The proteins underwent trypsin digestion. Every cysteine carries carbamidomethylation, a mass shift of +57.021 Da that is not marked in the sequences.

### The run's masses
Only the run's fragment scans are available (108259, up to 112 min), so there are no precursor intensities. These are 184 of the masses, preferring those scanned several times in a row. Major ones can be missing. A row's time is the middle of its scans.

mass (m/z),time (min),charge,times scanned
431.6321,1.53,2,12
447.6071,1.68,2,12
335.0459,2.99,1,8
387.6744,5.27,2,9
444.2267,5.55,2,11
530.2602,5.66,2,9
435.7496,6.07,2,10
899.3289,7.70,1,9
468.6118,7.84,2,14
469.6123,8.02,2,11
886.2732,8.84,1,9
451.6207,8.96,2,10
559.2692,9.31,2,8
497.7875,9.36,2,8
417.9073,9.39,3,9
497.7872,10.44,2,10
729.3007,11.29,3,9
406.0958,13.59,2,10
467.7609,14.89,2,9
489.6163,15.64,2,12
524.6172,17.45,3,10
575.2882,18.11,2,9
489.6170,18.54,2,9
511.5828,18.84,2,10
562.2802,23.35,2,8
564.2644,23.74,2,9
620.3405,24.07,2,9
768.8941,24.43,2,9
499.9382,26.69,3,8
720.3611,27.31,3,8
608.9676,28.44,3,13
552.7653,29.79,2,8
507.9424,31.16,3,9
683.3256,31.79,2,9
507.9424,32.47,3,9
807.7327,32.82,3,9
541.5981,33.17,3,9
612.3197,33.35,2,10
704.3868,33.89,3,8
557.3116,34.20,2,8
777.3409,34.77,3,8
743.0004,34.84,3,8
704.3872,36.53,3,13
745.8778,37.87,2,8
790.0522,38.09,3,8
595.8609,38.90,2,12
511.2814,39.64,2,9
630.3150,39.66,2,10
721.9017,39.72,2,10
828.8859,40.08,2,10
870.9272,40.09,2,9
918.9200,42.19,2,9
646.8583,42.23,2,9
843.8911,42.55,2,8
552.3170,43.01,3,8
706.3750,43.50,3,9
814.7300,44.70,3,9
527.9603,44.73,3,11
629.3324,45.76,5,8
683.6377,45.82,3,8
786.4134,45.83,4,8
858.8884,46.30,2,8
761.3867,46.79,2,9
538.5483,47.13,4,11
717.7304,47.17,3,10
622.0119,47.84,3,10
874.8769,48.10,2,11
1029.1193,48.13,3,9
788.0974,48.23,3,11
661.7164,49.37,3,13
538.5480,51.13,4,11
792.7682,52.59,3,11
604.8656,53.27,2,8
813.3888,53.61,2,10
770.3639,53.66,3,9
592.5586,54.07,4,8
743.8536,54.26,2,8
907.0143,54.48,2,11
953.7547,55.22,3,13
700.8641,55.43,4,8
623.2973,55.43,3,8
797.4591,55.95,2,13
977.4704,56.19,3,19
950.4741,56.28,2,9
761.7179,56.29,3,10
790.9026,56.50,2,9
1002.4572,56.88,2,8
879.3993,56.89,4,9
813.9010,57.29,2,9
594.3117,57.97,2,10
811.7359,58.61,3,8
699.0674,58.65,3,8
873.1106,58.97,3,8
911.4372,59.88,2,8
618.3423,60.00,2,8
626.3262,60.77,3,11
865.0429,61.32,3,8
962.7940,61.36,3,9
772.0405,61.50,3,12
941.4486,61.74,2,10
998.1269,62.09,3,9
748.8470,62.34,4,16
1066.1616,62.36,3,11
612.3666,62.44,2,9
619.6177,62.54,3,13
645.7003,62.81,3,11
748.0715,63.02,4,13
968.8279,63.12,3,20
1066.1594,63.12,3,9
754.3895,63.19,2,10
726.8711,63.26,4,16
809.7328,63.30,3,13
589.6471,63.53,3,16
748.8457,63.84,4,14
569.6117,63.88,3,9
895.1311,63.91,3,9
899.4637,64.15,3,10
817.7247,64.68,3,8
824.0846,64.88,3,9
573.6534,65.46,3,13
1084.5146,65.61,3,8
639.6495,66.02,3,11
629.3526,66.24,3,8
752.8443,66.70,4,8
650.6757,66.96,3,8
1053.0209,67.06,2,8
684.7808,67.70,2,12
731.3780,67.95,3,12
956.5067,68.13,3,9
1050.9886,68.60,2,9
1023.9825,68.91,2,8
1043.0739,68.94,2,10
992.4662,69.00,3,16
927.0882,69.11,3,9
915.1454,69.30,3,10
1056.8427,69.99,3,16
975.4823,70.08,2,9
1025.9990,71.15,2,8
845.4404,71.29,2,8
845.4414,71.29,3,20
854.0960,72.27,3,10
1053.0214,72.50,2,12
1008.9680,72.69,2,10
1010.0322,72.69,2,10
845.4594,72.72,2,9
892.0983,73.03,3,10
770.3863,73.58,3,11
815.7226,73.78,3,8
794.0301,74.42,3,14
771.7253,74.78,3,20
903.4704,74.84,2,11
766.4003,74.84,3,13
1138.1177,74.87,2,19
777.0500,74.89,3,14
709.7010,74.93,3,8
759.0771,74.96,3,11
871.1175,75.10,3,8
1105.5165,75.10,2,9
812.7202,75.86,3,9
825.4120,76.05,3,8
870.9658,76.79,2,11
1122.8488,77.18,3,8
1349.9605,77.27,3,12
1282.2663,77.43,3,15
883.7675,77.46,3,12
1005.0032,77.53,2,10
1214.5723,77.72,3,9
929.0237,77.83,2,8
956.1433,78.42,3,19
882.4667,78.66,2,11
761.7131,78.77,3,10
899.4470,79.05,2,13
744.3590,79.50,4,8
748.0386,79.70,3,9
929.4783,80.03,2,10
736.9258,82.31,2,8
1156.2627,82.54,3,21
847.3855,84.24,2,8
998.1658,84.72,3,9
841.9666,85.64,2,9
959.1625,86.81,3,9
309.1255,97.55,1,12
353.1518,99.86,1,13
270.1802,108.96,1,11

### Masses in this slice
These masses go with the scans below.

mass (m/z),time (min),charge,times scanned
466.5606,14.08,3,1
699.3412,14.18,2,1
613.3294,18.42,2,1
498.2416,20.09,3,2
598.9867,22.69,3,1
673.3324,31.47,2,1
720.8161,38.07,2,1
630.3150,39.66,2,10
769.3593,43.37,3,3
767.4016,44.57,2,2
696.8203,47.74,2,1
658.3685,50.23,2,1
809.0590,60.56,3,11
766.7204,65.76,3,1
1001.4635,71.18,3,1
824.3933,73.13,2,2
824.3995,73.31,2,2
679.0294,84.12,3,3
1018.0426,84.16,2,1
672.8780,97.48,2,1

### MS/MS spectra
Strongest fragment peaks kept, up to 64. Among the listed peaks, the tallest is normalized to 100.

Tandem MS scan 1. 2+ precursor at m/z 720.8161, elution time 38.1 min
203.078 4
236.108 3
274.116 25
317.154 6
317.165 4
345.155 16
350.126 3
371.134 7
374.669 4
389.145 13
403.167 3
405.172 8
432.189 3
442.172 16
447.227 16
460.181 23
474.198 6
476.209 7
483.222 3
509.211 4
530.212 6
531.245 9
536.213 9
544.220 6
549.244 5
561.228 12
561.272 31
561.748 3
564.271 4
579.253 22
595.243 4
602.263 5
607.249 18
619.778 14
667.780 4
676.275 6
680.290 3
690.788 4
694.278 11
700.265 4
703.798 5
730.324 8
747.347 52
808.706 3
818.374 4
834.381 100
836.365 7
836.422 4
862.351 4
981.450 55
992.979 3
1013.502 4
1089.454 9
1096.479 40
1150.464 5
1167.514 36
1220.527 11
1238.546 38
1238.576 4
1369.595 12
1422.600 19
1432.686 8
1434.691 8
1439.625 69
Call: AMAADFSWNNSAR
Conf.: high, 99%
Other candidates: n/a
Labelled peaks: 274.116 is b3, 317.165 is a4, 345.155 is b4, 389.145 is int. MAAD, 405.172 is int. AADF, 432.189 is a5, 442.172 is b5-18, 447.227 is y4, 460.181 is b5, 536.213 is int. DFSW, 561.272 is y5, 579.253 is a6, 607.249 is b6, 619.778 is y11^2, 676.275 is b7-18, 694.278 is b7, 730.324 is y6-17, 747.347 is y6, 834.381 is y7, 862.351 is b8-18, 981.450 is y8, 1096.479 is y9, 1150.464 is y10-17, 1167.514 is y10, 1220.527 is y11-18, 1238.546 is y11, 1369.595 is y12

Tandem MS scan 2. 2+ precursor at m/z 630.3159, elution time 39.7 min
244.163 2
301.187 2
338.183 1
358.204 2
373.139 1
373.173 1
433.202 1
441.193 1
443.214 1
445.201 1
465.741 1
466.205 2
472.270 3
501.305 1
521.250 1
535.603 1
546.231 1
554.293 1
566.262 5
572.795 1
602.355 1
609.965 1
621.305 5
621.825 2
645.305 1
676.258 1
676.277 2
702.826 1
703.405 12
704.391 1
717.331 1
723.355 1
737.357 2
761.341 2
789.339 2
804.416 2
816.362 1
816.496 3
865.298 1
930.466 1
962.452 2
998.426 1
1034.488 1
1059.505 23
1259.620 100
Call: not identified

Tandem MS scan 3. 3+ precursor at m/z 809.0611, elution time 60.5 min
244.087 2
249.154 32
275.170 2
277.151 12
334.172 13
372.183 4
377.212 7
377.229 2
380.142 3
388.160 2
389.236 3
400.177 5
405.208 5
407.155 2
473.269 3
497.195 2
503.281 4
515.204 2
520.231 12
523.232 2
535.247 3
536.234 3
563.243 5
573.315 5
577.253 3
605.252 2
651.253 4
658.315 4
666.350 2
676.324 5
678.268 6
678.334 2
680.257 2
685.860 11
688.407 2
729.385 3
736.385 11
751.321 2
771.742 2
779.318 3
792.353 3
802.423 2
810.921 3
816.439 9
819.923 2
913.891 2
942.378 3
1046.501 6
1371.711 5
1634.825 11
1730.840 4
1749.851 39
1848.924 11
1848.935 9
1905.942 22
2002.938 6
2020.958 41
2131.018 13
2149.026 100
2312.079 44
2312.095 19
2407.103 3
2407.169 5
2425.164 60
Call: IYGADGVDYTPEAD[+14.0157]KEIANLEK
Conf.: low, 55%
Other candidates: IYGADGVDYTPE[+14.0157]ADKEIANLEK, very low, 25%; IYGADGVDYTPEADK[+14.0157]EIANLEK, very low, 10%
Positional isomers that this scan does not fully resolve.
Labelled peaks for the leading candidate: 249.154 is a2, 277.151 is b2, 334.172 is b3, 380.142 is int. DYT, 389.236 is y3, 405.208 is b4, 407.155 is int. YGAD, 503.281 is y4, 520.231 is b5, 577.253 is b6, 658.315 is b7-18, 676.324 is b7, 685.860 is y12^2, 736.385 is y13^2, 816.439 is y7, 1046.501 is y19^2, 1634.825 is y14, 1749.851 is y15, 1848.924 is y16, 1905.942 is y17, 2002.938 is y18-18, 2020.958 is y18, 2131.018 is y20-18, 2149.026 is y20, 2312.095 is y21, 2425.164 is precursor

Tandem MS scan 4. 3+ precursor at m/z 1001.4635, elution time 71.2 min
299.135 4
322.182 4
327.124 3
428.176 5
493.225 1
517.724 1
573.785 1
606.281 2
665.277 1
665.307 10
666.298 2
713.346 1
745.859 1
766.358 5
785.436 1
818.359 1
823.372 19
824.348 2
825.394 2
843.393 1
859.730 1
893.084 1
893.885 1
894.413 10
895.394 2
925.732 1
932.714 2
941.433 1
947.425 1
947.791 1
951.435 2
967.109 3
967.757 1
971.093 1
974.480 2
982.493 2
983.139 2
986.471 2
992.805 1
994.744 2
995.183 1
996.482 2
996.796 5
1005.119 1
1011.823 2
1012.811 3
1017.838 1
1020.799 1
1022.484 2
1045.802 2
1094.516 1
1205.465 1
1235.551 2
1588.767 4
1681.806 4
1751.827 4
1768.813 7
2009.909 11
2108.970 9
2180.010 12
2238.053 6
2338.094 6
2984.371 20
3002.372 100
Call: YYTPVADSHSIPTGVYEEVAGTPMDFR
Conf.: fairly high, 90%
Other candidates: n/a
Labelled peaks: 299.135 is a2, 322.182 is y2, 428.176 is b3, 517.724 is b9^2, 606.281 is b5-18, 665.307 is y5, 766.358 is y6, 823.372 is y7, 894.413 is y8, 1588.767 is b15, 1751.827 is b16, 1768.813 is y16, 2009.909 is b18, 2108.970 is b19, 2180.010 is b20, 2338.094 is b22, 3002.372 is precursor

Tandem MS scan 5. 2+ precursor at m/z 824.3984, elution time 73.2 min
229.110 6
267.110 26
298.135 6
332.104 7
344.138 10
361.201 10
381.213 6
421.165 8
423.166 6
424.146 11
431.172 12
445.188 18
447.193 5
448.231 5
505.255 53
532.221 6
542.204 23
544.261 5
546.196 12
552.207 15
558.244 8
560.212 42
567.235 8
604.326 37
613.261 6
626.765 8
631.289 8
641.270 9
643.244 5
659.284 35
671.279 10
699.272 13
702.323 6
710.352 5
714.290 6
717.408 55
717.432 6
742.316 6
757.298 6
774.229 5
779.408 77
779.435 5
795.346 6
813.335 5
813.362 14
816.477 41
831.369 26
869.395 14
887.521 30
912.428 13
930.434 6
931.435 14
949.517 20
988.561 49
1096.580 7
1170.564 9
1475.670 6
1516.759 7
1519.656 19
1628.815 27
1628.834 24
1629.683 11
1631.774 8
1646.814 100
Call: MYEQFGIPGLMAYK
Conf.: medium, 70%
Other candidates: n/a
Labelled peaks: 267.110 is a2, 381.213 is y3, 424.146 is b3, 552.207 is b4, 671.279 is a5, 699.272 is b5, 779.408 is y7, 869.395 is b7, 949.517 is y9, 1096.580 is y10, 1516.759 is y13

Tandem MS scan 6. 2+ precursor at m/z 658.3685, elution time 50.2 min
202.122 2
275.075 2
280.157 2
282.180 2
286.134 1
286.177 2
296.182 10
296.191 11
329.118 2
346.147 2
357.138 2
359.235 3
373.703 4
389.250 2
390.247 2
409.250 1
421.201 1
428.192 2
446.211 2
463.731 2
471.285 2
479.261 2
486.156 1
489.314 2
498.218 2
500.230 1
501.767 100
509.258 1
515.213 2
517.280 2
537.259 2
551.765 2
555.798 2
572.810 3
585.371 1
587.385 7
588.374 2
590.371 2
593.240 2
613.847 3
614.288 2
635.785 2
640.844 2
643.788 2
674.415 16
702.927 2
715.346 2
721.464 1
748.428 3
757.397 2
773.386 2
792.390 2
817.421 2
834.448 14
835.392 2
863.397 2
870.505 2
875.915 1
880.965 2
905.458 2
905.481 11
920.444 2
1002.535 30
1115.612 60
Call: VTLPACSVVTLR
Conf.: high, 99%
Other candidates: n/a
Labelled peaks: 282.180 is int. LPA, 286.177 is int. SVV, 296.191 is b3-18, 389.250 is y3, 471.285 is y4-17, 501.767 is y9^2, 587.385 is y5, 614.288 is int. PACSVV, 674.415 is y6, 817.421 is y7-17, 834.448 is y7, 905.481 is y8, 1002.535 is y9, 1115.612 is y10

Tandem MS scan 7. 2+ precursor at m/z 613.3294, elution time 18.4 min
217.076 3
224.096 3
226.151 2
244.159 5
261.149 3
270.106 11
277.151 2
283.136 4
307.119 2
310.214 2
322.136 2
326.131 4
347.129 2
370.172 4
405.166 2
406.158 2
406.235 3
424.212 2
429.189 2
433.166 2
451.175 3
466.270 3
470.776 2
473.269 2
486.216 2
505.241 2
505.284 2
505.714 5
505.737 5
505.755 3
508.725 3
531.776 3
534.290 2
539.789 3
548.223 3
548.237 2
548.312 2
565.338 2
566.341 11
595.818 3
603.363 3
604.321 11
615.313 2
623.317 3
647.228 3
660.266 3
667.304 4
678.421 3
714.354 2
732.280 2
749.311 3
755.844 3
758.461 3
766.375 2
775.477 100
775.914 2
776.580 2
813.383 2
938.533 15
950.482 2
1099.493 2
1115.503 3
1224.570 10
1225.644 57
Call: ESAYPLVYKR
Conf.: high, 99%
Other candidates: n/a
Labelled peaks: 270.106 is b3-18, 322.136 is int. SAY, 433.166 is b4-18, 451.175 is b4, 466.270 is y3, 473.269 is int. YPLV, 505.284 is y8^2, 548.223 is b5, 548.312 is y4-17, 565.338 is y4, 604.321 is precursor-18^2, 678.421 is y5, 775.477 is y6, 938.533 is y7, 1225.644 is precursor

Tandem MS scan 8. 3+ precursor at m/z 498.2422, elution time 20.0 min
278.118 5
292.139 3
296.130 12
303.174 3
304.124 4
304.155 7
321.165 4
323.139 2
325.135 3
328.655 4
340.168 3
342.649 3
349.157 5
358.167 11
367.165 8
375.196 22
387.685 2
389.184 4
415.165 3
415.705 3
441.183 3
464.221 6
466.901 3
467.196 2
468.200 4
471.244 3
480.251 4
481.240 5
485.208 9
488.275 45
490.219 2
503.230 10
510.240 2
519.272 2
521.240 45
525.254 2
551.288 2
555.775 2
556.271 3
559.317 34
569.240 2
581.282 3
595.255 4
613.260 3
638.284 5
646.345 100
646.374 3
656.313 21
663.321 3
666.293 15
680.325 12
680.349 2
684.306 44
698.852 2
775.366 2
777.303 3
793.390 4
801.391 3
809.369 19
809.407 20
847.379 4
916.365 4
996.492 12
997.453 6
Call: GHTAPGYYSALAER
Conf.: high, 99%
Other candidates: n/a
Labelled peaks: 278.118 is b3-18, 296.130 is b3, 304.155 is y2, 342.649 is b7^2, 349.157 is b4-18, 358.167 is y3-17, 367.165 is b4, 375.196 is y3, 464.221 is b5, 471.244 is y4-17, 488.275 is y4, 503.230 is b10^2, 521.240 is b6, 559.317 is y5, 646.345 is y6, 656.313 is a7, 666.293 is b7-18, 684.306 is b7, 809.407 is y7, 847.379 is b8

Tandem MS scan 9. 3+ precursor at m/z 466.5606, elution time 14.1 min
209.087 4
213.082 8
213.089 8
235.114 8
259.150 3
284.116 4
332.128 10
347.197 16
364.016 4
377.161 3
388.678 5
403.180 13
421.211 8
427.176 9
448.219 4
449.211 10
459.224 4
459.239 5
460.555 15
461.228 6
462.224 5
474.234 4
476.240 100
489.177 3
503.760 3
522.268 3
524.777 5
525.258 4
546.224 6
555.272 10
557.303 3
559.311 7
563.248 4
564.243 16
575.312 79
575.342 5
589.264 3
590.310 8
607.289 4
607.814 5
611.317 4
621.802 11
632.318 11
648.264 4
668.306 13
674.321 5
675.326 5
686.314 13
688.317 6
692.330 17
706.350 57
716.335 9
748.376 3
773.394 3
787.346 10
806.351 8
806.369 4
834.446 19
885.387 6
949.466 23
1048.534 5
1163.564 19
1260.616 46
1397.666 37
Call: HPDVDKMVEATR
Conf.: high, 99%
Other candidates: n/a
Labelled peaks: 235.114 is b2, 332.128 is b3-18, 347.197 is y3, 403.180 is b7-18^2, 427.176 is int. PDVD, 449.211 is b4, 459.224 is y4-17, 460.555 is precursor-18^3, 474.234 is int. VDKM, 476.240 is y4, 524.777 is y9^2, 546.224 is b5-18, 555.272 is int. PDVDK, 557.303 is y5-18, 564.243 is b5, 575.312 is y5, 621.802 is y11-18^2, 674.321 is b6-18, 686.314 is int. PDVDKM, 692.330 is b6, 706.350 is y6, 806.351 is b7-17, 834.446 is y7, 949.466 is y8, 1048.534 is y9, 1163.564 is y10, 1260.616 is y11, 1397.666 is precursor

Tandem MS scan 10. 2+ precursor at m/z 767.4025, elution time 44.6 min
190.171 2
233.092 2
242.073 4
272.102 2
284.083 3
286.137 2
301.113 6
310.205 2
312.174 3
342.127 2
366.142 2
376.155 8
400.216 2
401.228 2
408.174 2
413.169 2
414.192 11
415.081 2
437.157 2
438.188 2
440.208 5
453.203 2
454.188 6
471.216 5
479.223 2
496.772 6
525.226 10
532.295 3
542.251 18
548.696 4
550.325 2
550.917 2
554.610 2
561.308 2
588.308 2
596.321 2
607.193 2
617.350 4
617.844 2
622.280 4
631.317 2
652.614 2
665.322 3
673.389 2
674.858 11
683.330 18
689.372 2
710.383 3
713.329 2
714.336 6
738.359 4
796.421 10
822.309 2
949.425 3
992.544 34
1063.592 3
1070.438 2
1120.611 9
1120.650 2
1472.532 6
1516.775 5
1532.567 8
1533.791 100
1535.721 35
Call: NADLGAPVIEELHR
Conf.: high, 99%
Other candidates: n/a
Labelled peaks: 284.083 is b3-17, 286.137 is int. DLG, 301.113 is b3, 312.174 is y2, 414.192 is b4, 453.203 is b5-18, 454.188 is b5-17, 471.216 is b5, 496.772 is y8^2, 525.226 is b6-17, 532.295 is y9^2, 542.251 is b6, 617.350 is y11^2, 622.280 is b7-17, 665.322 is y5-18, 674.858 is y12^2, 683.330 is y5, 710.383 is y13^2, 738.359 is b8, 796.421 is y6, 992.544 is y8, 1063.592 is y9, 1120.611 is y10, 1533.791 is precursor

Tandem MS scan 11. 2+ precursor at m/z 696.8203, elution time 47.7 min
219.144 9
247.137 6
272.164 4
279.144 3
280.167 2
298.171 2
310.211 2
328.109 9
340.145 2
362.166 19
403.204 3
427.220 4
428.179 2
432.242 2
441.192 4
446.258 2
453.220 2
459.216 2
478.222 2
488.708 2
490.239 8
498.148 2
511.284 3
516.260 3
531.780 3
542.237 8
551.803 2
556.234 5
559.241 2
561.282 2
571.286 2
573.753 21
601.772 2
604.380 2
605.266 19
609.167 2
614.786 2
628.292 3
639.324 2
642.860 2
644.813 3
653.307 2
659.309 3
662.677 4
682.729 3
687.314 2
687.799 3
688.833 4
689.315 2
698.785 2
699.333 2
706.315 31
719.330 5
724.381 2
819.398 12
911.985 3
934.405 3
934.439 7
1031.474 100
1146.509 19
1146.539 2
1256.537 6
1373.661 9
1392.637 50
Call: FVDPDLTDSMPR
Conf.: high, 99%
Other candidates: n/a
Labelled peaks: 219.144 is a2, 247.137 is b2, 328.109 is int. DPD, 362.166 is b3, 403.204 is y3, 441.192 is int. DPDL, 459.216 is b4, 490.239 is y4, 542.237 is int. PDLTD, 556.234 is b5-18, 573.753 is y10^2, 605.266 is y5, 706.315 is y6, 819.398 is y7, 1031.474 is y9, 1146.509 is y10, 1392.637 is precursor

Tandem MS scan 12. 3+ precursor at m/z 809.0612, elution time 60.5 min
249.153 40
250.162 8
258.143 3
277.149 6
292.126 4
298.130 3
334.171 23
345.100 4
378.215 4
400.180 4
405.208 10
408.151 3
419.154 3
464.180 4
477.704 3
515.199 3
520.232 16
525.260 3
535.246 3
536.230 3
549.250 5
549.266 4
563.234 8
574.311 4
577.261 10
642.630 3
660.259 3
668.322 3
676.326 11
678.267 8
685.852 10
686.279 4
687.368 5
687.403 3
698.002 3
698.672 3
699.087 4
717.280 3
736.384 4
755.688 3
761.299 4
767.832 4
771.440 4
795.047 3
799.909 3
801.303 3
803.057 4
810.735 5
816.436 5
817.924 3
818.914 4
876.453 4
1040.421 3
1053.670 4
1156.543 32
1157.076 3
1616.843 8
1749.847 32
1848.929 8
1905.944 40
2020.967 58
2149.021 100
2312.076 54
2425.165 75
Call: no confident match

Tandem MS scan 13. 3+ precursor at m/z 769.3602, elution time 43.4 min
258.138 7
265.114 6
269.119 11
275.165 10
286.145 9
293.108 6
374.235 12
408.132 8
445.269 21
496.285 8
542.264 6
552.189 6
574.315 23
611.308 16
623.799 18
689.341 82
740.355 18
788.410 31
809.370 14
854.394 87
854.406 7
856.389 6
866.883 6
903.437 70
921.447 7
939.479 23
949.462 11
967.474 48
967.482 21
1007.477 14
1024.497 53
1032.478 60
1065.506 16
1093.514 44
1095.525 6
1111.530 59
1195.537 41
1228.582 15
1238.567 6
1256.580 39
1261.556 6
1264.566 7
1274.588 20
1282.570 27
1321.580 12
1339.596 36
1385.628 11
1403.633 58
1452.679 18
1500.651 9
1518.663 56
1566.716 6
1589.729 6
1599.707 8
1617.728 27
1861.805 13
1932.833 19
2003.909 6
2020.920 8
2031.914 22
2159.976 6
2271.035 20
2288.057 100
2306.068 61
Call: ERPIDENLGSYEDVDEAVQK
Conf.: high, 99%
Other candidates: n/a
Labelled peaks: 269.119 is b2-17, 275.165 is y2, 286.145 is b2, 374.235 is y3, 445.269 is y4, 496.285 is b4, 574.315 is y5, 611.308 is b5, 689.341 is y6, 740.355 is b6, 788.410 is y7, 809.370 is b14^2, 854.406 is b7, 866.883 is b15^2, 903.437 is y8, 939.479 is a8, 949.462 is b8-18, 967.482 is b8, 1007.477 is b9-17, 1024.497 is b9, 1032.478 is y9, 1093.514 is b10-18, 1111.530 is b10, 1195.537 is y10, 1256.580 is b11-18, 1264.566 is y11-18, 1274.588 is b11, 1282.570 is y11, 1321.580 is y12-18, 1339.596 is y12, 1385.628 is b12-18, 1403.633 is b12, 1452.679 is y13, 1500.651 is b13-18, 1518.663 is b13, 1566.716 is y14, 1589.729 is a14, 1599.707 is b14-18, 1617.728 is b14, 1861.805 is b16, 1932.833 is b17, 2003.909 is y18-17, 2020.920 is y18, 2031.914 is b18, 2159.976 is b19, 2306.068 is precursor

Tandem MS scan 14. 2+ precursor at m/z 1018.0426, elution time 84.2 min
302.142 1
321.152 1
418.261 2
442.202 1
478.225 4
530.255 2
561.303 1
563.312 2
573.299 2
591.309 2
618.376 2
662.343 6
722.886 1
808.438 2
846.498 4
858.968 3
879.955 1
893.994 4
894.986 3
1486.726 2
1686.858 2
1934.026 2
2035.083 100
Call: TFATGIAGFSHVIDSLSAIK
Conf.: fairly high, 90%
Other candidates: n/a
Labelled peaks: 302.142 is b3-18, 418.261 is y4, 478.225 is b5, 563.312 is a6, 573.299 is b6-18, 591.309 is b6, 618.376 is y6, 662.343 is b7, 722.886 is y14^2, 1486.726 is b15-18, 1934.026 is y19

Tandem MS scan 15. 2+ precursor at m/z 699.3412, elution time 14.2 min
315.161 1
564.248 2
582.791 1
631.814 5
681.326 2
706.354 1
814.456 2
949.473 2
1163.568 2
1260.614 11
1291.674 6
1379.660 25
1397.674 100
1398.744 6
Same neutral mass as scan 9, at another charge and at about the same time. Recurring here: that scan's b5, y6, y8, y10 and y11.
Call: HPDVDKMVEATR
Conf.: fairly high, 90%
Other candidates: n/a
Labelled peaks: 564.248 is b5, 706.354 is y6, 949.473 is y8, 1163.568 is y10, 1260.614 is y11, 1397.674 is precursor

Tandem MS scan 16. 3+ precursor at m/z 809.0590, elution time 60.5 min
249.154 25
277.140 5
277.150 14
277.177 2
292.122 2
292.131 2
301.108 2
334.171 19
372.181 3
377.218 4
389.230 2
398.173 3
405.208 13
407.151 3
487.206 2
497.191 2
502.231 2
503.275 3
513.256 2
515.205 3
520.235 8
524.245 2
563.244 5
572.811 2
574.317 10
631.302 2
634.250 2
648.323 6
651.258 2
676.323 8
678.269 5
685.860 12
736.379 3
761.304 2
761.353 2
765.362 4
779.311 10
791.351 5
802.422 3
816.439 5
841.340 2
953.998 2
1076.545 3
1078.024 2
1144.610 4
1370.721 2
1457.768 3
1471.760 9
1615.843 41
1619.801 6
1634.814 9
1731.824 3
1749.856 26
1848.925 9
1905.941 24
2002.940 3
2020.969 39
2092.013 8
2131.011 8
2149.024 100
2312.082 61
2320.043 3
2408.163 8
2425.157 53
Call: no confident match

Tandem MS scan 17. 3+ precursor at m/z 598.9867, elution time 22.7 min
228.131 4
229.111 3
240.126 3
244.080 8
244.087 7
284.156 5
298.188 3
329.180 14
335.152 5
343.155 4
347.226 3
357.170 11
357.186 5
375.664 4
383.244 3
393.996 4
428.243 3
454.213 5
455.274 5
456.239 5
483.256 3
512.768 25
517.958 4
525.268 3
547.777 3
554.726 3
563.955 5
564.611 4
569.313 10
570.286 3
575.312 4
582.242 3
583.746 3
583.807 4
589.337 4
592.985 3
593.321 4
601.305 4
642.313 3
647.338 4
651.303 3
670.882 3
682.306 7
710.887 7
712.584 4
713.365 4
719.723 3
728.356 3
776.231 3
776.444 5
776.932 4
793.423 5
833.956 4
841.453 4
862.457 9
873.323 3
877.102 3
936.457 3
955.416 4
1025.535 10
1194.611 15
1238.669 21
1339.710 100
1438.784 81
Call: AGDLVTTLPSKEEAHVK
Conf.: high, 99%
Other candidates: n/a
Labelled peaks: 244.087 is b3, 329.180 is a4, 357.170 is b4, 383.244 is y3, 456.239 is b5, 512.768 is y9^2, 517.958 is y14^3, 569.313 is y10^2, 575.312 is y16^3, 592.985 is precursor-18^3, 593.321 is precursor-17^3, 710.887 is y13-18^2, 776.444 is y14^2, 833.956 is y15^2, 862.457 is y16^2, 1194.611 is b12-18, 1238.669 is y11, 1339.710 is y12, 1438.784 is y13

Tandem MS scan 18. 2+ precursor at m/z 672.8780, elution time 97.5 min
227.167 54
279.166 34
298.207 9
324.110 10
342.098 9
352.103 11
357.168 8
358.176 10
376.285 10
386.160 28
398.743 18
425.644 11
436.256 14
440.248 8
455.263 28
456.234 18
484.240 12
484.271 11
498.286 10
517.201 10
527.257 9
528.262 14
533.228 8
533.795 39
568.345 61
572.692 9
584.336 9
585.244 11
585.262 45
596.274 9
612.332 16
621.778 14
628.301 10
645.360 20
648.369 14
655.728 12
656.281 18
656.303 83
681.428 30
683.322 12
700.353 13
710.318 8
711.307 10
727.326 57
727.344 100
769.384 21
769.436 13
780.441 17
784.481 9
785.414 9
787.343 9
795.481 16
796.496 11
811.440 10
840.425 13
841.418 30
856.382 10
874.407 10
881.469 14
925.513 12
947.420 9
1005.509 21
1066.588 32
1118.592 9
Call: ILIPMINEAAFI
Conf.: high, 99%
Other candidates: n/a
Labelled peaks: 279.166 is y2, 568.345 is b5, 681.428 is b6, 795.481 is b7, 1005.509 is y9, 1066.588 is b10, 1118.592 is y10

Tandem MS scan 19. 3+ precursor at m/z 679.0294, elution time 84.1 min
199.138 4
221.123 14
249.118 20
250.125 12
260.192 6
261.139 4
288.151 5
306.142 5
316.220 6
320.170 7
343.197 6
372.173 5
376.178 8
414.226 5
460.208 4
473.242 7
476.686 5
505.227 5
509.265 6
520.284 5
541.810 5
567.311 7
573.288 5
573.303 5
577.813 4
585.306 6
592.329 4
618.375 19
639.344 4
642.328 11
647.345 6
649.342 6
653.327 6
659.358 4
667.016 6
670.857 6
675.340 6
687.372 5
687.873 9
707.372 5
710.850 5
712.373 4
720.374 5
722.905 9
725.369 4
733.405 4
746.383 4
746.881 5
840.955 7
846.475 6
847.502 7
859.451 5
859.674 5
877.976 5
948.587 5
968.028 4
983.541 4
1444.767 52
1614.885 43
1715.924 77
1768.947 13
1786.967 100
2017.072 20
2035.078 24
Call: TFATGIAGFSHVIDSLSAIK
Conf.: fairly high, 90%
Other candidates: n/a
Labelled peaks: 221.123 is a2, 249.118 is b2, 260.192 is y2, 288.151 is int. SLS, 343.197 is int. ATGI, 460.208 is b5-18, 541.810 is y10^2, 573.303 is b6-18, 618.375 is y6, 687.372 is y13^2, 722.905 is y14^2, 733.405 is y7, 846.475 is y8, 1444.767 is y14, 1614.885 is y16, 1715.924 is y17, 1768.947 is y18-18, 1786.967 is y18, 2035.078 is precursor

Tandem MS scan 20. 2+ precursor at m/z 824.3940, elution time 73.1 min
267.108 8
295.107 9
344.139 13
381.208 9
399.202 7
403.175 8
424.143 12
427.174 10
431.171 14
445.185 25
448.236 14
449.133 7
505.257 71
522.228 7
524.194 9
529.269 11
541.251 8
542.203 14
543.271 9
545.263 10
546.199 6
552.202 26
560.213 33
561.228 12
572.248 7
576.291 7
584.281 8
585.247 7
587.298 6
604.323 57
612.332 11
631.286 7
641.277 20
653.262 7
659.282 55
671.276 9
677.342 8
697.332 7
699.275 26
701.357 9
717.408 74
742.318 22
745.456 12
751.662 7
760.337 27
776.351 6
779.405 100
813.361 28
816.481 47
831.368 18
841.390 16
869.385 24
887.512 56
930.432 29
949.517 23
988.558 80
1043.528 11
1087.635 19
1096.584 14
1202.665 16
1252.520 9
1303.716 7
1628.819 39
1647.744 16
Call: MYEQFGIPGLMAYK
Conf.: medium, 70%
Other candidates: n/a
Labelled peaks: 295.107 is b2, 381.208 is y3, 399.202 is int. PGLM, 424.143 is b3, 552.202 is b4, 604.323 is y11-17^2, 671.276 is a5, 677.342 is y12^2, 699.275 is b5, 779.405 is y7, 841.390 is a7, 869.385 is b7, 949.517 is y9, 1096.584 is y10

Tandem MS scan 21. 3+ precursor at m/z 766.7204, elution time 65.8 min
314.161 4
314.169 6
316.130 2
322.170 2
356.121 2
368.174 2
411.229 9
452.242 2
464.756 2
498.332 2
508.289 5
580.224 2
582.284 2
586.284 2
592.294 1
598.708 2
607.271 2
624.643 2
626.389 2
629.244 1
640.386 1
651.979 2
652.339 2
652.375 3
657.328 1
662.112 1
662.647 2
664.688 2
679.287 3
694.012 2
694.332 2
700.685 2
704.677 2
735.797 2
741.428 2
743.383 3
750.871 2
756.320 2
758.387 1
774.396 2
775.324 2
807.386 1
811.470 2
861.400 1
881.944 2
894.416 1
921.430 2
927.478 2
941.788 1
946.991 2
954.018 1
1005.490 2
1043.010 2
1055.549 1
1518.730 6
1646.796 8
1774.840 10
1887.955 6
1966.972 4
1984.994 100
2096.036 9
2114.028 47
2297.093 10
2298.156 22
Call: AIEPLQQDICDLKEEVNGVK
Conf.: fairly high, 90%
Other candidates: n/a
Labelled peaks: 314.169 is b3, 508.289 is y9^2, 582.284 is int. PLQQD, 750.871 is y13-18^2, 774.396 is y7, 1518.730 is y13, 1646.796 is y14, 1774.840 is y15, 1887.955 is y16, 1966.972 is y17-18, 1984.994 is y17, 2096.036 is y18-18, 2114.028 is y18, 2298.156 is precursor

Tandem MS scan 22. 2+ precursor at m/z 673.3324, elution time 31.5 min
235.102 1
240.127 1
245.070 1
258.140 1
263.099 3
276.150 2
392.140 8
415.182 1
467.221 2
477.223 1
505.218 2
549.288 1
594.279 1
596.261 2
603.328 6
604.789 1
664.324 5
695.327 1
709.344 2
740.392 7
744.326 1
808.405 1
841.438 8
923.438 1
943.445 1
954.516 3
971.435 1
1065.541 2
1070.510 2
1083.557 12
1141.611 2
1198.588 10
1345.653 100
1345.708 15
Call: FDELTHDLVEK
Conf.: high, 99%
Other candidates: n/a
Labelled peaks: 235.102 is a2, 258.140 is y2-18, 263.099 is b2, 276.150 is y2, 392.140 is b3, 467.221 is int. LTHD, 477.223 is b8-18^2, 505.218 is b4, 603.328 is y5, 664.324 is precursor-18^2, 740.392 is y6, 841.438 is y7, 943.445 is a8, 954.516 is y8, 971.435 is b8, 1065.541 is y9-18, 1070.510 is b9, 1083.557 is y9, 1198.588 is y10, 1345.653 is precursor

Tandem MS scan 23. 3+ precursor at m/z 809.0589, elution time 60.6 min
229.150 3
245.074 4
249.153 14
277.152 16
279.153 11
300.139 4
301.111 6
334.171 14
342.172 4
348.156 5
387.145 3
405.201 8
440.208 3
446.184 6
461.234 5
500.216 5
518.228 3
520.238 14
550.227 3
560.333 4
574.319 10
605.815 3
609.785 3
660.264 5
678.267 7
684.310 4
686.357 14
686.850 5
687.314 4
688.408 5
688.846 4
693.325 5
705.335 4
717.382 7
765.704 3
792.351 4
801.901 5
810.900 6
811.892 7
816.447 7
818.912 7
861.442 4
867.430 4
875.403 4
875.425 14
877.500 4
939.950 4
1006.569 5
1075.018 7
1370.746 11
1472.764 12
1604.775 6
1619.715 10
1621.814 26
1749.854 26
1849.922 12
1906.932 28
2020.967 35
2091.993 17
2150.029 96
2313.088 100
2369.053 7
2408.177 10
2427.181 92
Call: IYGADGVD[+14.0157]YTPEADKEIANLEK
Conf.: very low, 30%
Other candidates: n/a
Labelled peaks: 277.152 is b2, 279.153 is y5-17^2, 301.111 is int. GADG, 334.171 is b3, 520.238 is b5, 574.319 is y5, 801.901 is y14-18^2, 810.900 is y14^2, 816.447 is y7, 875.425 is y15^2, 1075.018 is y20^2, 1749.854 is y15, 2020.967 is y18, 2091.993 is y19, 2150.029 is b20

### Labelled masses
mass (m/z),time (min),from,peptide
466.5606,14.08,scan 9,HPDVDKMVEATR
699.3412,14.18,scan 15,HPDVDKMVEATR
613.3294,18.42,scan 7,ESAYPLVYKR
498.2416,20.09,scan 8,GHTAPGYYSALAER
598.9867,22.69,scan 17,AGDLVTTLPSKEEAHVK
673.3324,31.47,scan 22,FDELTHDLVEK
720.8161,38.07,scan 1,AMAADFSWNNSAR
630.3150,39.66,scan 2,unknown
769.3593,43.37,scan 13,ERPIDENLGSYEDVDEAVQK
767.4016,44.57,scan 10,NADLGAPVIEELHR
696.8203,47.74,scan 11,FVDPDLTDSMPR
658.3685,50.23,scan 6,VTLPACSVVTLR
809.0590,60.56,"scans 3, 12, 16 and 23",IYGADGVDYTPEAD[+14.0157]KEIANLEK (site uncertain)
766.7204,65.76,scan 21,AIEPLQQDICDLKEEVNGVK
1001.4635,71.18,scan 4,YYTPVADSHSIPTGVYEEVAGTPMDFR
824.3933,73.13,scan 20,MYEQFGIPGLMAYK (uncertain)
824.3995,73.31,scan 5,MYEQFGIPGLMAYK (uncertain)
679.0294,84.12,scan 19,TFATGIAGFSHVIDSLSAIK
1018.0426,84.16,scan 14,TFATGIAGFSHVIDSLSAIK
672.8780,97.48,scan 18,ILIPMINEAAFI